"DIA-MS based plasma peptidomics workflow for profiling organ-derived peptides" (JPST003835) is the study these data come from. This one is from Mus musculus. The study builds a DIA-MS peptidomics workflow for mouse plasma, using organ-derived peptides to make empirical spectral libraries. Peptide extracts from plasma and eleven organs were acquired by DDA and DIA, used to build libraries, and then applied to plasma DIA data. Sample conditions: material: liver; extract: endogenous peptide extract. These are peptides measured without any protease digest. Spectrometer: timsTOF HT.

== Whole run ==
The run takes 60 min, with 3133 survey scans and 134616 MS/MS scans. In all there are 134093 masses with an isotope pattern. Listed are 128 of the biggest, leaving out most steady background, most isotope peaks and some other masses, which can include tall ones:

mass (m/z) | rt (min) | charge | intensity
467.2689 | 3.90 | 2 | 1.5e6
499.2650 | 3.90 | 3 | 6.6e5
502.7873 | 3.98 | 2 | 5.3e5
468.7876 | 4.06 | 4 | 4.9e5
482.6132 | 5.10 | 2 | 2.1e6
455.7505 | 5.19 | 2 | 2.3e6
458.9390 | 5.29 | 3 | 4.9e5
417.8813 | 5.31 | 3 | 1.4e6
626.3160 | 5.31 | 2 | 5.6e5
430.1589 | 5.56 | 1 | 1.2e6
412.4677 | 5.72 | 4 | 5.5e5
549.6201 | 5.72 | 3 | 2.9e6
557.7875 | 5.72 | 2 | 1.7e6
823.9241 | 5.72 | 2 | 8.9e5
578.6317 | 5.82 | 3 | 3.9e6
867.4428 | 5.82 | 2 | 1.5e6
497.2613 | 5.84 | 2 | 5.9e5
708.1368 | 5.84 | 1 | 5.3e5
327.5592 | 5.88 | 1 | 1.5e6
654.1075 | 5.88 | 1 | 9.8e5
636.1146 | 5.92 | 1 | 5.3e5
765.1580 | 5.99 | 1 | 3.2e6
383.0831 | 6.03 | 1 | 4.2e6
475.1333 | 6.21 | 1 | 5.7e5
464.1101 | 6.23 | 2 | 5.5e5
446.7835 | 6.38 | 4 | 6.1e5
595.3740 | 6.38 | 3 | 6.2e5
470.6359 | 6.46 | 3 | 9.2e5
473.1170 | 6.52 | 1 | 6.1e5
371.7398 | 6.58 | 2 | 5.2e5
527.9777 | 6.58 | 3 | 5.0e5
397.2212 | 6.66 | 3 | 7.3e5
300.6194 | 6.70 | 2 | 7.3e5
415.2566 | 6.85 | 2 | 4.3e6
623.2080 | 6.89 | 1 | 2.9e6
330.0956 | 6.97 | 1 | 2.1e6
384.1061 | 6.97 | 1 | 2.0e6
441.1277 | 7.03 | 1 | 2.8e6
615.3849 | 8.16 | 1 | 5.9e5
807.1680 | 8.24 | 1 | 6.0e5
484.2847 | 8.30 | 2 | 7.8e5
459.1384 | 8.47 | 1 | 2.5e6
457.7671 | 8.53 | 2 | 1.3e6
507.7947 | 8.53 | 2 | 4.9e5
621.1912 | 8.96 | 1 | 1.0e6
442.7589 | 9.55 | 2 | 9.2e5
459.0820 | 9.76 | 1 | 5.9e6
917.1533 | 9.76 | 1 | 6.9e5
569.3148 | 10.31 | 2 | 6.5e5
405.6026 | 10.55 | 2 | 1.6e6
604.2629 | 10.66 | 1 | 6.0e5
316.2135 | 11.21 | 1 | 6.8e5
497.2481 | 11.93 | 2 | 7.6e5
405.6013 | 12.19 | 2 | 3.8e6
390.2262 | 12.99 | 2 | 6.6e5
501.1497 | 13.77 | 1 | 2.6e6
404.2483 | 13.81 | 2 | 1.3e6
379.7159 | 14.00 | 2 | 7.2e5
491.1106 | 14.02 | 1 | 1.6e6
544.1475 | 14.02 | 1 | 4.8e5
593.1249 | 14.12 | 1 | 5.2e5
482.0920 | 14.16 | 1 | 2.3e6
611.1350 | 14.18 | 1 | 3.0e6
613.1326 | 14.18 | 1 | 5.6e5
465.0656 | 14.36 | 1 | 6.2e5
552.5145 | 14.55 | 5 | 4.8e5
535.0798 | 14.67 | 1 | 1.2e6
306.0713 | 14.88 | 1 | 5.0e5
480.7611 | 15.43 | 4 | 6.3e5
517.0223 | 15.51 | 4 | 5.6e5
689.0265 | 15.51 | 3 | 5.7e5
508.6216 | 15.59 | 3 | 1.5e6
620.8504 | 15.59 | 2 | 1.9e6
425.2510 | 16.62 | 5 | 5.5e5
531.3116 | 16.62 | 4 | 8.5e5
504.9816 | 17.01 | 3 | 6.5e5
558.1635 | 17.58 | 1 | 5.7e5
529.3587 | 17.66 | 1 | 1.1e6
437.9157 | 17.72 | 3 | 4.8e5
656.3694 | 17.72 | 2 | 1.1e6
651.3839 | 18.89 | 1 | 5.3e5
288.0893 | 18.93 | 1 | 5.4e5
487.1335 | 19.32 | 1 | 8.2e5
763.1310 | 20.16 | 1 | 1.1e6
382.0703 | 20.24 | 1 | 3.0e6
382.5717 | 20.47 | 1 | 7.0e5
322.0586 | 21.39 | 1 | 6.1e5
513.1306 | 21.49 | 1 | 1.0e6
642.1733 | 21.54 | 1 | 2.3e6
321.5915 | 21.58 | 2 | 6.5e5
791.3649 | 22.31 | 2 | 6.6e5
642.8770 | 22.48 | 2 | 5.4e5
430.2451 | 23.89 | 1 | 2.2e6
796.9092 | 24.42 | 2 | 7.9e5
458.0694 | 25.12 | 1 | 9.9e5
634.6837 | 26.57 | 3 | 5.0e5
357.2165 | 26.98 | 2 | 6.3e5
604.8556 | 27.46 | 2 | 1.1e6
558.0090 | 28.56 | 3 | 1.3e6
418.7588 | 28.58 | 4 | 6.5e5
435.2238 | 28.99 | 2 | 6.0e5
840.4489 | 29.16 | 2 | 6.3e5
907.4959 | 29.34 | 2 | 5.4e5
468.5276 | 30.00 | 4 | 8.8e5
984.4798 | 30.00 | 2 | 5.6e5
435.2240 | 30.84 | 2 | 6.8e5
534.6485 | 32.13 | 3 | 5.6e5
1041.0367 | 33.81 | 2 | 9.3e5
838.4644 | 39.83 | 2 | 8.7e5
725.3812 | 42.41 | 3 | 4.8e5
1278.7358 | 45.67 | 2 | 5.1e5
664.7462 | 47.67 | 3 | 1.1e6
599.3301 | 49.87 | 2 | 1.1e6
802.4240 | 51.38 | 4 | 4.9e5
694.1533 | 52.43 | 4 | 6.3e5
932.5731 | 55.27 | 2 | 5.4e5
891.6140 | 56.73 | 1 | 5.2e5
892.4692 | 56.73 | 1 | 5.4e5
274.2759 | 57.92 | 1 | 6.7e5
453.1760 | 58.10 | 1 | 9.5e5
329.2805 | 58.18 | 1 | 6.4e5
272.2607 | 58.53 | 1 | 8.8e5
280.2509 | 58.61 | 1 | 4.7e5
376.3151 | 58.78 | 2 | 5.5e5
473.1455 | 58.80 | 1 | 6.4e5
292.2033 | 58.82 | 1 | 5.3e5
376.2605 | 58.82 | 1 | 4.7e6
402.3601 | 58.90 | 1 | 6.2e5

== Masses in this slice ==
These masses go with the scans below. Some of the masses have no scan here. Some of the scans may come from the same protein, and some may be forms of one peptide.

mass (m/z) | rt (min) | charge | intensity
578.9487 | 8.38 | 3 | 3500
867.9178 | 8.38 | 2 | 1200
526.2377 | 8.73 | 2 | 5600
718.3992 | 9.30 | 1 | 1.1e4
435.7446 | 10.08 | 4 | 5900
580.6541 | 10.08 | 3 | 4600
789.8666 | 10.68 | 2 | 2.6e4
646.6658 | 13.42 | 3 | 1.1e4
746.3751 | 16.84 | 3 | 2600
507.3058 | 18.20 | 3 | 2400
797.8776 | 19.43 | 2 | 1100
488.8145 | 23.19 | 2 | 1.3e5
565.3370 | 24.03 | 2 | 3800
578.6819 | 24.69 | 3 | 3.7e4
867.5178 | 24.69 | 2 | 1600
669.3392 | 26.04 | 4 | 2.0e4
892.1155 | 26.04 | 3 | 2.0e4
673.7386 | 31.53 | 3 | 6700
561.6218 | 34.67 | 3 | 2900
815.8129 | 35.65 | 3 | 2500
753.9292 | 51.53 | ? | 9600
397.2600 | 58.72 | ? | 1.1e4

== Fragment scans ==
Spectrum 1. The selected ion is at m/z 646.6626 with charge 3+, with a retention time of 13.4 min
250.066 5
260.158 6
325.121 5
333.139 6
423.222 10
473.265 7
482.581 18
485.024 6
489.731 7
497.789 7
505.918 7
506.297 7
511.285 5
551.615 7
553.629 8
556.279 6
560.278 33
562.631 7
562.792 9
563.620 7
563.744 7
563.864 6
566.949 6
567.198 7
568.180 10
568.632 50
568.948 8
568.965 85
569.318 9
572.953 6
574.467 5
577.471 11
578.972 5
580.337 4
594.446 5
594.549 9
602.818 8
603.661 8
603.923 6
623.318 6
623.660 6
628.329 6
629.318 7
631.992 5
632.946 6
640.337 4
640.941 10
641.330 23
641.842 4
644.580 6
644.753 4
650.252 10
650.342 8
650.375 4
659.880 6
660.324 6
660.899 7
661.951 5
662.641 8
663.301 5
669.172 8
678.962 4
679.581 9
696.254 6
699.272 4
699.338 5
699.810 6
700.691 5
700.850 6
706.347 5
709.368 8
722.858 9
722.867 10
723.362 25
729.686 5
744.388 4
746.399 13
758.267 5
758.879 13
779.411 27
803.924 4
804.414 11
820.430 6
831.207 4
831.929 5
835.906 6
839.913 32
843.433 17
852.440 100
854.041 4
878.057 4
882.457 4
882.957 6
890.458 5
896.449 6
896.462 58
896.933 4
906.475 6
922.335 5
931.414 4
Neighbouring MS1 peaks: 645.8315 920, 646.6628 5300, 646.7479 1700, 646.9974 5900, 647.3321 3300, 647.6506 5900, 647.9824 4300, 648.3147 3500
Leading candidate: AYPDTHRHRLGPNYLQ, probability 99%
Fragment matches: y14^2 (852.44); y14^3 M+1 (568.97); y14^3 (568.63); b14^2 (839.91); y14-18^2 (843.43); y12^2 (746.40); y7 (804.41); y3 (423.22); b8^2 (489.73); b15^2 (896.45); y2 (260.16); y13^2 (803.92)

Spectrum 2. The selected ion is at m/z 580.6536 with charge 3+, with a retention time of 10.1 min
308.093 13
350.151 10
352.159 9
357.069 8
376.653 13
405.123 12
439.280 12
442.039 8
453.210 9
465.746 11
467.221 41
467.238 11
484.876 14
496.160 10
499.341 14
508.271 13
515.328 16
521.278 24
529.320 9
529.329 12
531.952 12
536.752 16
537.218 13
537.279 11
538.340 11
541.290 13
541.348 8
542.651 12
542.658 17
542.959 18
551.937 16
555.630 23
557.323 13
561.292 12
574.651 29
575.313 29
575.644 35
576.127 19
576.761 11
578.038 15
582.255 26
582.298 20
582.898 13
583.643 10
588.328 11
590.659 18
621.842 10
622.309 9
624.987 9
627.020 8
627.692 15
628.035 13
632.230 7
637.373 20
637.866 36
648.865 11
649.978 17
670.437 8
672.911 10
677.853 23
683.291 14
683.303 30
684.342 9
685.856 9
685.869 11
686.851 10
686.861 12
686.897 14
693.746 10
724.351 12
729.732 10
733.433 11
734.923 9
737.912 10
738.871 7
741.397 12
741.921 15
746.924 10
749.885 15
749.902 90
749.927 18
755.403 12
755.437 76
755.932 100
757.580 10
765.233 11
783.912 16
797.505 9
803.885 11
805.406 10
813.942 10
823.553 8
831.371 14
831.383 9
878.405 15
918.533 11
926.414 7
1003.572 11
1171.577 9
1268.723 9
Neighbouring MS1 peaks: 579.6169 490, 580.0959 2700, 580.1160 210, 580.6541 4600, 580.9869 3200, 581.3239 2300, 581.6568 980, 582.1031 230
Leading candidate: IQKKAVKNFTDVHPD, probability 99%
Fragment matches: b13^2 M+1 (755.93); y13^2 (749.90); b13^2 (755.44); y4 (467.22); y6 (683.30); precursor-18^3 (574.65); y5 (582.26); b11^2 (637.37); y14^3 (542.96); y9^2 (536.75); b12^2 (686.90); y13-17^2 (741.40); b9^2 (529.33); y3-18 (350.15); y14-17^2 (805.41); b13-17^2 (746.92); y14^2 (813.94); y12^2 (685.86); y10 (1171.58); internal-TDVH (453.21); y8-18 (926.41)

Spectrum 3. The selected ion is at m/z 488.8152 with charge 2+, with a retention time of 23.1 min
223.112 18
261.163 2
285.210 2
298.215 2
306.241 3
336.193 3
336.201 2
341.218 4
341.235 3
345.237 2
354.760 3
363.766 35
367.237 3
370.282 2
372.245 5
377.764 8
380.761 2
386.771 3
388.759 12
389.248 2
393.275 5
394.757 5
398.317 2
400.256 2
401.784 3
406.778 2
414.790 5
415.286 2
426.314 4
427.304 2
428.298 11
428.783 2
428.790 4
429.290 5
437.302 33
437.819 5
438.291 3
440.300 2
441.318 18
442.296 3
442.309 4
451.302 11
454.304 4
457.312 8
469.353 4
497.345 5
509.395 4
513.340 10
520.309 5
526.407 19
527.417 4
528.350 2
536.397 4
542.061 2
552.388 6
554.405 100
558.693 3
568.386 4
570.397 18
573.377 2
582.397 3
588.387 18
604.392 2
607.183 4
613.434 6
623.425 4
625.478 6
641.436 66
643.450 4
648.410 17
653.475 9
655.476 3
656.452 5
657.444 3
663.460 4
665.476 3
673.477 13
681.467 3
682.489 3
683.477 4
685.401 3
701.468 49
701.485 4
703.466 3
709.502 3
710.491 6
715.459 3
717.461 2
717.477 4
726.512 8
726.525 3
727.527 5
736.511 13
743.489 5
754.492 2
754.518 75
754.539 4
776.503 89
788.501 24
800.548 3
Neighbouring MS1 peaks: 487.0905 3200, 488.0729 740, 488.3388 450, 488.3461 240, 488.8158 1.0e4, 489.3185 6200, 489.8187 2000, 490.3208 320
Leading candidate: TVKKIAIFG, probability 99%
Fragment matches: y7 (776.50); b7 (754.52); b6 (641.44); internal-KKIA (441.32); y2 (223.11); b5 (570.40); y6 (648.41); b7-18 (736.51); y7^2 (388.76); b8^2 (451.30); b7^2 (377.76); b4 (457.31); b5-18 (552.39); y5 (520.31); b6-18 (623.43); internal-VKKI (469.35); y3 (336.19); a7 (726.53); y8^2 (438.29); b8-18^2 (442.30); internal-KKI (370.28); internal-IAI (298.22)

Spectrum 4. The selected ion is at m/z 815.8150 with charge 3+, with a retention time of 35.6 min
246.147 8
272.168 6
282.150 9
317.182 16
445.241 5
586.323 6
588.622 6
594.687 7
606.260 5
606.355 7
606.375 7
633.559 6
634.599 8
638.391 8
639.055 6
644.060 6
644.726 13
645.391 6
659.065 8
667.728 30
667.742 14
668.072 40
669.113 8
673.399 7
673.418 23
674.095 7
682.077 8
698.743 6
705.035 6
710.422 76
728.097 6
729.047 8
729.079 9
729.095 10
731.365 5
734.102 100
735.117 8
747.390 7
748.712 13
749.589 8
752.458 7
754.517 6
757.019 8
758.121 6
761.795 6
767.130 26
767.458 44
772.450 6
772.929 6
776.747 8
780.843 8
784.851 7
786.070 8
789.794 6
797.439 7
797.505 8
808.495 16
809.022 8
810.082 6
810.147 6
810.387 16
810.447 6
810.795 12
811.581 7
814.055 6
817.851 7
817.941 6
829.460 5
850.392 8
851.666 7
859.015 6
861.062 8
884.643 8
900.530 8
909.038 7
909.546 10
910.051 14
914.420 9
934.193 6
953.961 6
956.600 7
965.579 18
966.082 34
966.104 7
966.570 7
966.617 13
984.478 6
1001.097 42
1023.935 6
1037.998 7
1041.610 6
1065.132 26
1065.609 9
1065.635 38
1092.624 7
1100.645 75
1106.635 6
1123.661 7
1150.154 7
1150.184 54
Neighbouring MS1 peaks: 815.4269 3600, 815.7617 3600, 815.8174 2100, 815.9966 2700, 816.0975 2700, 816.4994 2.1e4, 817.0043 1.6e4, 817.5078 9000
Leading candidate: TVKKIAIFGATGRTGLTTLAQAVQ, probability 90%
Fragment matches: b22^2 (1100.65); b23^2 (1150.18); b20^2 (1001.10); b21^2 M+1 (1065.64); b19^2 M+1 (966.08); b21^2 (1065.13); b19^2 (965.58); y3 (317.18); b18^2 M+2 (910.05); b18^2 M+1 (909.55); b18-17^2 (900.53); y2 (246.15); b18^2 (909.04); b7 (754.52); y16^2 (772.93); y4 (445.24)

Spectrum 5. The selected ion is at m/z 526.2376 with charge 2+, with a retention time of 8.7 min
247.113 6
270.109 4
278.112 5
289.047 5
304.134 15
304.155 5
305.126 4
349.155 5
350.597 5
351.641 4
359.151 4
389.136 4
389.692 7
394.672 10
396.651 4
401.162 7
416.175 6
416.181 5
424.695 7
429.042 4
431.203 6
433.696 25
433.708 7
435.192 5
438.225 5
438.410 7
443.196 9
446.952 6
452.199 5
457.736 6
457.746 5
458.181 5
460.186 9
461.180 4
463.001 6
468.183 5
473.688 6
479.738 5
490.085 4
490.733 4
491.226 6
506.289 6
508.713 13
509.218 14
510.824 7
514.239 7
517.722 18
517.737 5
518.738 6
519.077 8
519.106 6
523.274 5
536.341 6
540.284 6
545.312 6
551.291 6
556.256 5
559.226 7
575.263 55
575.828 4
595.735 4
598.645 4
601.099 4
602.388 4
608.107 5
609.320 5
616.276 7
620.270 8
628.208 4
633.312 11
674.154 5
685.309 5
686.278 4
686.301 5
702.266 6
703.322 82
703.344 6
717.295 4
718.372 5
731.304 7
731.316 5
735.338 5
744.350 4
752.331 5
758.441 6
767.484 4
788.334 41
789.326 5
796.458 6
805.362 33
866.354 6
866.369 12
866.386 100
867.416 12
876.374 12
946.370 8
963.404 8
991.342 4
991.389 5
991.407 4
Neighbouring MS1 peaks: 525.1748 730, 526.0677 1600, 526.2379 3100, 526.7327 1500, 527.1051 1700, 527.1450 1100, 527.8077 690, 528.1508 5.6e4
Leading candidate: ANYQRDGPM, probability 99%
Fragment matches: y7 (866.39); y6 (703.32); y5 (575.26); b7-17 (788.33); b7 (805.36); y7^2 (433.70); precursor-17^2 (517.72); y3 (304.13); b5 (633.31); b7-17^2 (394.67); b8-17^2 (443.20); b4-17 (460.19); y8-17 (963.40); y7-18^2 (424.70); y2 (247.11); b6-17 (731.32); y6-18 (685.31); b3 (349.16); internal-NY (278.11); y6-17 (686.30); internal-DGP (270.11)

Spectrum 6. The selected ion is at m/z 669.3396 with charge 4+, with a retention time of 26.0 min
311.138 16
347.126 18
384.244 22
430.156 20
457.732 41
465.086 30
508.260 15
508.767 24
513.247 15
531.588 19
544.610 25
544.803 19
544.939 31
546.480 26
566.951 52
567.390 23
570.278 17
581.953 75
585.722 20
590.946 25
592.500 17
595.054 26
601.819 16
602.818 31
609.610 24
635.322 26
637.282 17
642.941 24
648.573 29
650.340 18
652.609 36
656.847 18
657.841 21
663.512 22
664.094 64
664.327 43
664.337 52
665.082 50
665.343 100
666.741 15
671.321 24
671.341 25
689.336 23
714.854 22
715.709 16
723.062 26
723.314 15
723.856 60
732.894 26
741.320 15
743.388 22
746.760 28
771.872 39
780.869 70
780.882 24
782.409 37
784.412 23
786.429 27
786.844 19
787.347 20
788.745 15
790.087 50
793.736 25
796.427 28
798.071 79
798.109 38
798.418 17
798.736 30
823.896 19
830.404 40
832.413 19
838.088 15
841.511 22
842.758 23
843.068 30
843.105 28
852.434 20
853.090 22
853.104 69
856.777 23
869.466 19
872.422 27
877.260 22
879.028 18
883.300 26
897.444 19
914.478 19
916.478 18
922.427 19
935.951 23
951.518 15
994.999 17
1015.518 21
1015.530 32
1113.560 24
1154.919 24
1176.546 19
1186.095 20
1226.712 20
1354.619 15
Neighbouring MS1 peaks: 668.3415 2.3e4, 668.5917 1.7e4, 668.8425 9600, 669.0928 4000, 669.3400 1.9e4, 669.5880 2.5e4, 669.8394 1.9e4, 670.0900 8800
Leading candidate: AVDVKRFNSANEDNVTQVRTFYT, probability 90%
Fragment matches: b21^3 (798.07); b14^2 (780.87); b13^2 (723.86); precursor-17^4 (665.08); y7^2 (457.73); b15^2 (830.40); b14-18^2 (771.87); b16-17^2 (872.42); y6 (786.43); b17-18^2 (935.95); b13-18^2 (714.85); y8 (1015.52); b22^3 (852.43); y20-18^2 (1186.10); internal-ANED (430.16); y7 (914.48); b10^2 (544.80); y7-17 (897.44); b11^2 (601.82); y8^2 (508.26)

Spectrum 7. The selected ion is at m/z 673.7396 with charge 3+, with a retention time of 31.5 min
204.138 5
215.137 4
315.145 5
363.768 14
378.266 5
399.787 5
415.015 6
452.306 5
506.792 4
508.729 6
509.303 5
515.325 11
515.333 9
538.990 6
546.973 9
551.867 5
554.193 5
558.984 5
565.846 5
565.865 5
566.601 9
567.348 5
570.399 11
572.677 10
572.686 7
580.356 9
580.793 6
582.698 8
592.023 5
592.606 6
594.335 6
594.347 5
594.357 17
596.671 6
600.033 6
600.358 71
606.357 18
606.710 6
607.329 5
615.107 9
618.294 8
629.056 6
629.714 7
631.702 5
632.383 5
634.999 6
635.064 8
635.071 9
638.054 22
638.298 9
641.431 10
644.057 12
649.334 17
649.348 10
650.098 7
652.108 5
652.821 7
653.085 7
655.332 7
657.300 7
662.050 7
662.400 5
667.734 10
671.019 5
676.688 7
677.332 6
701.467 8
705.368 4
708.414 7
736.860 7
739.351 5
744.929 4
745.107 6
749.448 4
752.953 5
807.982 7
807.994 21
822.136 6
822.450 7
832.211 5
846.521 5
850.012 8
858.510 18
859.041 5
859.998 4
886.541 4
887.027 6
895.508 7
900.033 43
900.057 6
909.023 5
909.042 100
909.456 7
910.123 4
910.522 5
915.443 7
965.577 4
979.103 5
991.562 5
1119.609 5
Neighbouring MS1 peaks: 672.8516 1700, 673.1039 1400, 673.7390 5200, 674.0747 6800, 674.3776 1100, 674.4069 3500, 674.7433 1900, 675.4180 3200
Leading candidate: TVKKIAIFGATGRTGLTTLA, probability 90%
Fragment matches: b18^2 (909.04); b18-18^2 (900.03); b16^2 (807.99); b17^2 (858.51); b12^2 (594.36); b5 (570.40); b10^2 (515.33); b6 (641.43); precursor-18^3 (667.73); b17-17^2 (850.01); b11^2 (565.85); b19^2 (965.58)

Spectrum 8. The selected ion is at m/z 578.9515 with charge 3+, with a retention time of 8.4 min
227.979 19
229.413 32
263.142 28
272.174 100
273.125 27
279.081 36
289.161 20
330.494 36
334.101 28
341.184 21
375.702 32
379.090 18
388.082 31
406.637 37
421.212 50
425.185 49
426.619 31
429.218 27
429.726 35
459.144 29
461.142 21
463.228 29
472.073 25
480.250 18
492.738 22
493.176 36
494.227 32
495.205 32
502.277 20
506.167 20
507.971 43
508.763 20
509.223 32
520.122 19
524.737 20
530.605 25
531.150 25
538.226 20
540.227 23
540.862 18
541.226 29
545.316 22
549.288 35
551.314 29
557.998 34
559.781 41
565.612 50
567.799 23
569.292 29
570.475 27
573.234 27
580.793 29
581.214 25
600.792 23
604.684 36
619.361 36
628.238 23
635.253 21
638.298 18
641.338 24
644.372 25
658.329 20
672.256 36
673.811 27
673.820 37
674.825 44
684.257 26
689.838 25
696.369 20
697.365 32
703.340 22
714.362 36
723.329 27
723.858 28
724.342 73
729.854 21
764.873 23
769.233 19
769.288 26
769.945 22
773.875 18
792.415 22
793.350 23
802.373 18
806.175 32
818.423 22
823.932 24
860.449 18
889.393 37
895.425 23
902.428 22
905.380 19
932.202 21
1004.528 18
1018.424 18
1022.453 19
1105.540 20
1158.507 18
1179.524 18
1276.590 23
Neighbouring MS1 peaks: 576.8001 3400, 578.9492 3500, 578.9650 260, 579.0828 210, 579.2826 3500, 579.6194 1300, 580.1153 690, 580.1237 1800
Leading candidate: STVTGESGSADTVRDPR, probability 99%
Fragment matches: y2 (272.17); y14^2 (724.34); y7-17^2 (421.21); b14^2 (674.83); y13^2 (673.82); y7^2 (429.73); y11^2 (580.79); b15-18^2 (723.33); y15-18^2 (764.87); y9^2 (508.76); y15^2 (773.88)

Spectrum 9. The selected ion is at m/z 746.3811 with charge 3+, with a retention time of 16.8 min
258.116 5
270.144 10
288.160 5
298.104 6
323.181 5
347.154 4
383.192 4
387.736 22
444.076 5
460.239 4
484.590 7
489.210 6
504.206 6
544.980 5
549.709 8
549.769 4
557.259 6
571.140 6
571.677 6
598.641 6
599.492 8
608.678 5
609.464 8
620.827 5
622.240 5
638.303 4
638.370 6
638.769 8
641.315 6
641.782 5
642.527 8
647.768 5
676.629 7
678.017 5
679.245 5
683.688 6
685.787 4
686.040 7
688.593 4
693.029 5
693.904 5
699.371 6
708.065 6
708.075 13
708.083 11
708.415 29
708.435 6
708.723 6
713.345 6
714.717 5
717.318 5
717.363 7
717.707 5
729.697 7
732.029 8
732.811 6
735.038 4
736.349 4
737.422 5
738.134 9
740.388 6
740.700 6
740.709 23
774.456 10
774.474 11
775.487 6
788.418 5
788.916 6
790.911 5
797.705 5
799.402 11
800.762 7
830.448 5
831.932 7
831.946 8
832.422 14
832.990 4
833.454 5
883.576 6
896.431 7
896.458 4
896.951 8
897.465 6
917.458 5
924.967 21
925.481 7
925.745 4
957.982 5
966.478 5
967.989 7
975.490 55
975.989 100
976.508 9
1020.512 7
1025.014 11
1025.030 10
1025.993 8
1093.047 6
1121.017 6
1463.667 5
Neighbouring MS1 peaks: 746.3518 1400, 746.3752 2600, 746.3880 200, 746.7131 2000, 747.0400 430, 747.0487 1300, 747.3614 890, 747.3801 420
Compared with scan 8, the neutral mass is about 502.29 Da heavier. Shifted by that mass, divided by the ion's charge: scan 8's y2 to 774.46 (y7 here), y11^2 to 831.93 (y16^2 here), y13^2 to 924.97 (y18^2 here), y14^2 to 975.49 (y19^2 here), y15^2 to 1025.01 (y20^2 here).
Leading candidate: STVTGESGSADTVRDPRGFAVK, probability 90%
Fragment matches: y19^2 M+1 (975.99); y19^2 (975.49); y7^2 (387.74); y18^2 (924.97); y20^2 (1025.01); b3-18 (270.14); y7 (774.46); y16^2 (831.93); y21^3 (717.36); y15^2 M+1 (788.92); precursor-17^3 (740.70); y20^3 (683.69); b6-18 (557.26); y15^2 (788.42); y19-18^2 (966.48); b15 (1463.67); b3 (288.16); y17^2 (896.46)

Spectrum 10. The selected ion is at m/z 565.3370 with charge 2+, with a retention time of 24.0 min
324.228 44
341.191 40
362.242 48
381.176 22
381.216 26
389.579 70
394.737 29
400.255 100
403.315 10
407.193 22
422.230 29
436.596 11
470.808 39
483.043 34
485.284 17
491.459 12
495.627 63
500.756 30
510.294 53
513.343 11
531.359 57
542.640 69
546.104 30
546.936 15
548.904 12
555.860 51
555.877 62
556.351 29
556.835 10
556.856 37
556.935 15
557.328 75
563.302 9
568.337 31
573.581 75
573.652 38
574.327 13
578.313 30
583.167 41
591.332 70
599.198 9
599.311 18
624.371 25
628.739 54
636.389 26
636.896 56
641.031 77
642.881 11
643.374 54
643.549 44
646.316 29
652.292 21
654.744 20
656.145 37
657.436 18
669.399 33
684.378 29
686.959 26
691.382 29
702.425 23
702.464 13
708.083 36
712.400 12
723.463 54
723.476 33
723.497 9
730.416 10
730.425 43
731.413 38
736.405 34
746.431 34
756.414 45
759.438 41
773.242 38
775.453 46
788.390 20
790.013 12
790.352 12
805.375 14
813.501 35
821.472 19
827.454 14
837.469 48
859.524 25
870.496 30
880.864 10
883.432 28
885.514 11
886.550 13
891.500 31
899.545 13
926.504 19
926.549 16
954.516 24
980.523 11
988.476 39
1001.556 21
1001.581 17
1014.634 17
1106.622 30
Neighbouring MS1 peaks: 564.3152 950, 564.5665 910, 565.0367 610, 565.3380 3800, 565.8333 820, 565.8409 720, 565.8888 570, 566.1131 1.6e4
Leading candidate: KDYPLIPVGK, probability 90%
Fragment matches: y4 (400.26); y7^2 (362.24); y7 (723.48); b3 (407.19); y9 (1001.56); b5-18 (599.31); b8 (926.55); b7 (827.45); y8 (886.55); b6-18 (712.40); y5 (513.34); b6 (730.42)

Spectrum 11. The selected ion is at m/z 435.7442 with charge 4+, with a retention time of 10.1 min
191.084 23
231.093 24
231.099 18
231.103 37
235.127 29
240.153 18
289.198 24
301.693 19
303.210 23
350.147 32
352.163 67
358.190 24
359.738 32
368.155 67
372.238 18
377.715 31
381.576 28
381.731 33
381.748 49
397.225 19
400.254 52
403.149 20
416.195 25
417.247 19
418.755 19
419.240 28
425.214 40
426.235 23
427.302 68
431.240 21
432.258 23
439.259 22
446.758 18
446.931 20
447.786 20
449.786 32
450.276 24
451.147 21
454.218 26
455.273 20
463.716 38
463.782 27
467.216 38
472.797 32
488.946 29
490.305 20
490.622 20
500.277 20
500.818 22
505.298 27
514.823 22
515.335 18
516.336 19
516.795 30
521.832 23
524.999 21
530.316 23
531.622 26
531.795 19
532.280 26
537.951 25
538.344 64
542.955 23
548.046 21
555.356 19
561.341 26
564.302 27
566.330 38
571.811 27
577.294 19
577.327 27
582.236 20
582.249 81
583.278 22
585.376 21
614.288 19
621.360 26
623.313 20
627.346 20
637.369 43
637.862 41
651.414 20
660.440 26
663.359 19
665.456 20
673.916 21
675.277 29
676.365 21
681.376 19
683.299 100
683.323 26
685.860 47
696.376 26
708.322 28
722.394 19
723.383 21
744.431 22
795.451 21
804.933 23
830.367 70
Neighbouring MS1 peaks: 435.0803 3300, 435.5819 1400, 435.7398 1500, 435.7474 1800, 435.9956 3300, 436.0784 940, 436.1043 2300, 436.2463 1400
The same neutral mass as scan 2, in a different charge state and at about the same time. The peaks in common include scan 2's b11^2, y4, y5, y6, y12^2 and y14^3.
Leading candidate: IQKKAVKNFTDVHPD, probability 99%
Fragment matches: y6 (683.30); y5 (582.25); y7 (830.37); internal-KKAV (427.30); internal-DVH (352.16); y3 (368.16); y12^2 (685.86); b11^2 (637.37); y4 (467.22); y3-18 (350.15); y14^3 (542.96); y14-18^2 (804.93); precursor-18^4 (431.24); b14-17^2 (795.45); b6-17 (651.41); y13^3 (500.28); y10-18^2 (577.29); y2 (231.10)

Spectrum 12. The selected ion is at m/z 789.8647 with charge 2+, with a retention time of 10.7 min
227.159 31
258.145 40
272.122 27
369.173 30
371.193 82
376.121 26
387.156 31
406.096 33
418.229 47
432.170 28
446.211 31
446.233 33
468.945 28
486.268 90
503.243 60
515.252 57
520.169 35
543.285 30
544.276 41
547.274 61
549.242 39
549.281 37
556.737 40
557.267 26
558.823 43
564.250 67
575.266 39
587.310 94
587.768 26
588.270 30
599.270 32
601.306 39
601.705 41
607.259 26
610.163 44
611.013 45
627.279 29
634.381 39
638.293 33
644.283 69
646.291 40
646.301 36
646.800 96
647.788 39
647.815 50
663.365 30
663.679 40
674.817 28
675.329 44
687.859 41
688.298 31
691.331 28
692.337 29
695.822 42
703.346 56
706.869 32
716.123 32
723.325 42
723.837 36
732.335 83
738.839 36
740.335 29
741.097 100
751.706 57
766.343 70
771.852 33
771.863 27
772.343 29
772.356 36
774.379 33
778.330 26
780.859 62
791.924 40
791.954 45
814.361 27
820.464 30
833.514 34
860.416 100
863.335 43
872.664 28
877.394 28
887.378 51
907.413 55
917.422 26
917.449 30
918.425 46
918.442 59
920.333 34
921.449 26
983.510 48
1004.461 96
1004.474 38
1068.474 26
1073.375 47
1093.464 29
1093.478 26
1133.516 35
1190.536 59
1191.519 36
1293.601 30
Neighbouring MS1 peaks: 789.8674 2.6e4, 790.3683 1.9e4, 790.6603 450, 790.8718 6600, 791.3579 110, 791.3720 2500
Relative to scan 8, this peptide measures about 156.12 Da lighter. Recurring here: scan 8's b14^2. Shifted by that mass, divided by the ion's charge: scan 8's y14^2 to 646.29 (y13^2 here), y15^2 to 695.82 (y14^2 here).
Leading candidate: STVTGESGSADTVRDP, probability 99%
Fragment matches: y8 (860.42); y10 (1004.46); y5 (587.31); y4 (486.27); b15^2 (732.34); b4-18 (371.19); b7-18 (644.28); precursor-18^2 (780.86); a6 (547.27); y12 (1190.54); a5 (418.23); b15-18^2 (723.33); y14^2 (695.82); internal-VTG (258.15); y13^2 (646.29); b6 (575.27); y11 (1133.52); b5 (446.23); b12 (1093.46); b14^2 (674.82); b10 (877.39); b6-18 (557.27); y9 (917.42)

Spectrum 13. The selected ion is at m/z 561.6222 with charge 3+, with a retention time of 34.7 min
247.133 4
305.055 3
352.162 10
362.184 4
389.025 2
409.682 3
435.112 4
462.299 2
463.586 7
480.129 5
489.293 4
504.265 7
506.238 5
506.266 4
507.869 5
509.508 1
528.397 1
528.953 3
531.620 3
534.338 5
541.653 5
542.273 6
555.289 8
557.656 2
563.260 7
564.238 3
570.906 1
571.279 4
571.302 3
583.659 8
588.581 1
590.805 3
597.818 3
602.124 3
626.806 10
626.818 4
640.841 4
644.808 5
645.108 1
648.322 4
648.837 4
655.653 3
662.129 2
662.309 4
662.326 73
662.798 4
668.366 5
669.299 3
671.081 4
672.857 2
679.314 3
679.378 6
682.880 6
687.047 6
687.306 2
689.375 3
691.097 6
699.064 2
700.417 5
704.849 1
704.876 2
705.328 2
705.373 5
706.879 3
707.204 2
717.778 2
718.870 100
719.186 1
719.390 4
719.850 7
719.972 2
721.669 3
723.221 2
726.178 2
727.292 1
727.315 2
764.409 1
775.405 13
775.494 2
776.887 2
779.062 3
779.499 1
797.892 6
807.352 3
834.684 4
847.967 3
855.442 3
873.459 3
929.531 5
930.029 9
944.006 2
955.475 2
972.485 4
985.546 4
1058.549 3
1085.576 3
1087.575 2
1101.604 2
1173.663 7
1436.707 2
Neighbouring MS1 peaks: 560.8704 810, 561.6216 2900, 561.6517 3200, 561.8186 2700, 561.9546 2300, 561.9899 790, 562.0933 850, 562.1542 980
Leading candidate: DVHPDYGARIQALLD, probability 99%
Fragment matches: b13^2 (718.87); b12^2 (662.33); b14^2 (775.41); b3 (352.16); b11^2 (626.81); y5-17 (542.27); b9^2 (506.24); y2 (247.13); b5 (564.24); b6 (727.32); y10-18 (1101.60); b13 (1436.71)

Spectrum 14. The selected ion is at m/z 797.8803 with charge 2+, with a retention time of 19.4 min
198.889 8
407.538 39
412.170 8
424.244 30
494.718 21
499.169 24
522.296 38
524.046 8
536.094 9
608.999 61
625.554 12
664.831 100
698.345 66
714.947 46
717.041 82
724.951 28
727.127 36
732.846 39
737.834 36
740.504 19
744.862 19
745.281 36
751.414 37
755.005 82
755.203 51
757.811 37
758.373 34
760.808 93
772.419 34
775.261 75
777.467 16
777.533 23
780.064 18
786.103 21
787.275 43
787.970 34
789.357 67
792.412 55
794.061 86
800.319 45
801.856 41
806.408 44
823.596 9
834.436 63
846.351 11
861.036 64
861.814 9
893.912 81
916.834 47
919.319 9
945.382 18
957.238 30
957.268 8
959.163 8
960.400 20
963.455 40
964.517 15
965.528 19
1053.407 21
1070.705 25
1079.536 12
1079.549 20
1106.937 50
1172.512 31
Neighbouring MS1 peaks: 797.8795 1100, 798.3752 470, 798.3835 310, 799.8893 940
Leading candidate: NSANEDNVTQVRTF, probability 90%
Fragment matches: precursor-17^2 (789.36); y4 (522.30); y6 (751.41); b7 (745.28); b11 (1172.51); b5-17 (499.17); y9 (1079.55); b9 (945.38); y8 (964.52)

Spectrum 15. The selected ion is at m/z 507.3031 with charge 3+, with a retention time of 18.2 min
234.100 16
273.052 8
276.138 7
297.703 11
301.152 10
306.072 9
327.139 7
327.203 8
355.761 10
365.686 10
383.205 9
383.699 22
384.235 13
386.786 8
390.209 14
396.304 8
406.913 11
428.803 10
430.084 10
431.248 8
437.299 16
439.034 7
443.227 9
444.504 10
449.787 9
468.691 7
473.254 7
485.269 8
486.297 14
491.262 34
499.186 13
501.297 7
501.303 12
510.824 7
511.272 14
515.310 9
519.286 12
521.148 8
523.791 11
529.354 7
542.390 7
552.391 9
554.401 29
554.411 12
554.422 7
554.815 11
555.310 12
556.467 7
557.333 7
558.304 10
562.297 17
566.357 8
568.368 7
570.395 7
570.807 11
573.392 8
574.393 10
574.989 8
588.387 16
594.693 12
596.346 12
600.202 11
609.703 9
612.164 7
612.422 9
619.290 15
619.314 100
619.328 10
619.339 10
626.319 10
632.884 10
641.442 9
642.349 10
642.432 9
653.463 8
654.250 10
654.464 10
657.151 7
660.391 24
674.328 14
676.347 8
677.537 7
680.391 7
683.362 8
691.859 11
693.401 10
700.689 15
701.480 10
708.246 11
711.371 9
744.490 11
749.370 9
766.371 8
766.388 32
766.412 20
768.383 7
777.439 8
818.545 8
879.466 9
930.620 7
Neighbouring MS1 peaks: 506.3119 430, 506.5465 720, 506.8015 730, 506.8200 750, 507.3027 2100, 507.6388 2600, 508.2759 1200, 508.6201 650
Relative to scan 3, the neutral mass is about 543.27 Da heavier. The peaks in common include scan 3's b5 and b6. Shifted by that mass, divided by the ion's charge: that scan's y2 to 766.39 (y8 here), y3 to 879.47 (y9 here), y7^2 to 660.39 (y13^2 here).
Leading candidate: TVKKIAIFGATGRTG, probability 99%
Fragment matches: y7 (619.31); y5 (491.26); y8 (766.39); y13^2 (660.39); y8^2 (383.70); y6 (562.30); y4 (390.21); precursor-18^3 (501.30); y12^2 (596.35); y11-17^2 (523.79); y7-18^2 (301.15); y8-17 (749.37); b6 (641.44); y9 (879.47); b5-18 (552.39); b11-17^2 (557.33); y5-18 (473.25); b5 (570.40)

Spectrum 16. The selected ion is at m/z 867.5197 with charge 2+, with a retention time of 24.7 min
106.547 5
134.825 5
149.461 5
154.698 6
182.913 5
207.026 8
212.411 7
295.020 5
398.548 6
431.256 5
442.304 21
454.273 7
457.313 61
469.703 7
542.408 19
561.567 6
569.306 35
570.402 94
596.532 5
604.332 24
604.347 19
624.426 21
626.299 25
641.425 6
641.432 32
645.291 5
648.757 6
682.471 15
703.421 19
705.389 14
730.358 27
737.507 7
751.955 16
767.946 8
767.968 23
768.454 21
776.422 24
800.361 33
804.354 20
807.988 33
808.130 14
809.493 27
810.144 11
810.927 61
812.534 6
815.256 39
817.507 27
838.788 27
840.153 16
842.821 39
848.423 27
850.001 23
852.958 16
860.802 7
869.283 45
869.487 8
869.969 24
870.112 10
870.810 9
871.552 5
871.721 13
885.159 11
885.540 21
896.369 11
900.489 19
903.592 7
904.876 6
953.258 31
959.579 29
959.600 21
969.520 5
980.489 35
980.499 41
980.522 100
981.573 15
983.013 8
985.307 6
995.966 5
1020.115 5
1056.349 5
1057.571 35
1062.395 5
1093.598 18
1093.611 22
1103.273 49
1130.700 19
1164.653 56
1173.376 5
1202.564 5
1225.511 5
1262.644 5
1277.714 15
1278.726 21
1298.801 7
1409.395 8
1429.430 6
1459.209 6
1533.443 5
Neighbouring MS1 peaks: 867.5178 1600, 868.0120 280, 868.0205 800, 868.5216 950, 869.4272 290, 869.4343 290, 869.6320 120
Relative to scan 15, the neutral mass is about 214.14 Da heavier. Recurring here: scan 15's b5 and b6. Moved by the same mass: scan 15's y4 to 604.35 (y6 here), y5 to 705.39 (y7 here), y6 to 776.42 (y8 here), y8 to 980.52 (y10 here), y9 to 1093.60 (y11 here).
Leading candidate: TVKKIAIFGATGRTGLT, probability 99%
Fragment matches: y10 (980.52); b5 (570.40); b4 (457.31); y12 (1164.65); b16^2 (807.99); b6 (641.43); y8 (776.42); y13 M+1 (1278.73); y14^2 (703.42); y6 (604.35); b11 (1130.70); y11 (1093.60); y13 (1277.71); y7 (705.39)

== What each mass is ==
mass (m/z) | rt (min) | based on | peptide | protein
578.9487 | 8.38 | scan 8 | STVTGESGSADTVRDPR | Cat
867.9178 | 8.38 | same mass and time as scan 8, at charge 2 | STVTGESGSADTVRDPR | Cat
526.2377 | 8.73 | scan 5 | ANYQRDGPM | Cat
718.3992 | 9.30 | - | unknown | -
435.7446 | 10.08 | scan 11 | IQKKAVKNFTDVHPD | Cat
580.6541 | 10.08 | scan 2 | IQKKAVKNFTDVHPD | Cat
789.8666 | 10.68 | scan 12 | STVTGESGSADTVRDP | Cat
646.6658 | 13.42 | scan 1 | AYPDTHRHRLGPNYLQ | Cat
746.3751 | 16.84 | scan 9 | STVTGESGSADTVRDPRGFAVK | Cat
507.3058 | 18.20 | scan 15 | TVKKIAIFGATGRTG | Blvrb
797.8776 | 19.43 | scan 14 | NSANEDNVTQVRTF | Cat
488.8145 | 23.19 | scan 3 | TVKKIAIFG | Blvrb
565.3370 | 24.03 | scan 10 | KDYPLIPVGK | Cat
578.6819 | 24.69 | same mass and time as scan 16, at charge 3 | TVKKIAIFGATGRTGLT | Blvrb
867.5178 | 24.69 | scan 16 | TVKKIAIFGATGRTGLT | Blvrb
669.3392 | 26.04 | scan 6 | AVDVKRFNSANEDNVTQVRTFYT | Cat
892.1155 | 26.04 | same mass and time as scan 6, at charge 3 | AVDVKRFNSANEDNVTQVRTFYT | Cat
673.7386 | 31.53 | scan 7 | TVKKIAIFGATGRTGLTTLA | Blvrb
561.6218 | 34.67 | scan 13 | DVHPDYGARIQALLD | Cat
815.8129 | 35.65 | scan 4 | TVKKIAIFGATGRTGLTTLAQAVQ | Blvrb
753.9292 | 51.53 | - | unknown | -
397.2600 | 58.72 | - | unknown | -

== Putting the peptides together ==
- Scans 1, 2, 5, 6, 8, 9, 10, 11, 12, 13 and 14: 10 peptides of Catalase (Cat, P24270). These scans cover residues 114-135, 306-315, 357-372, 384-392, 426-448 and 474-498 of its 527 residues.
- Scans 3, 4, 7, 15 and 16: 5 peptides of Flavin reductase (NADPH) (Blvrb, Q923D2). These scans cover residues 2-25 of its 206 residues.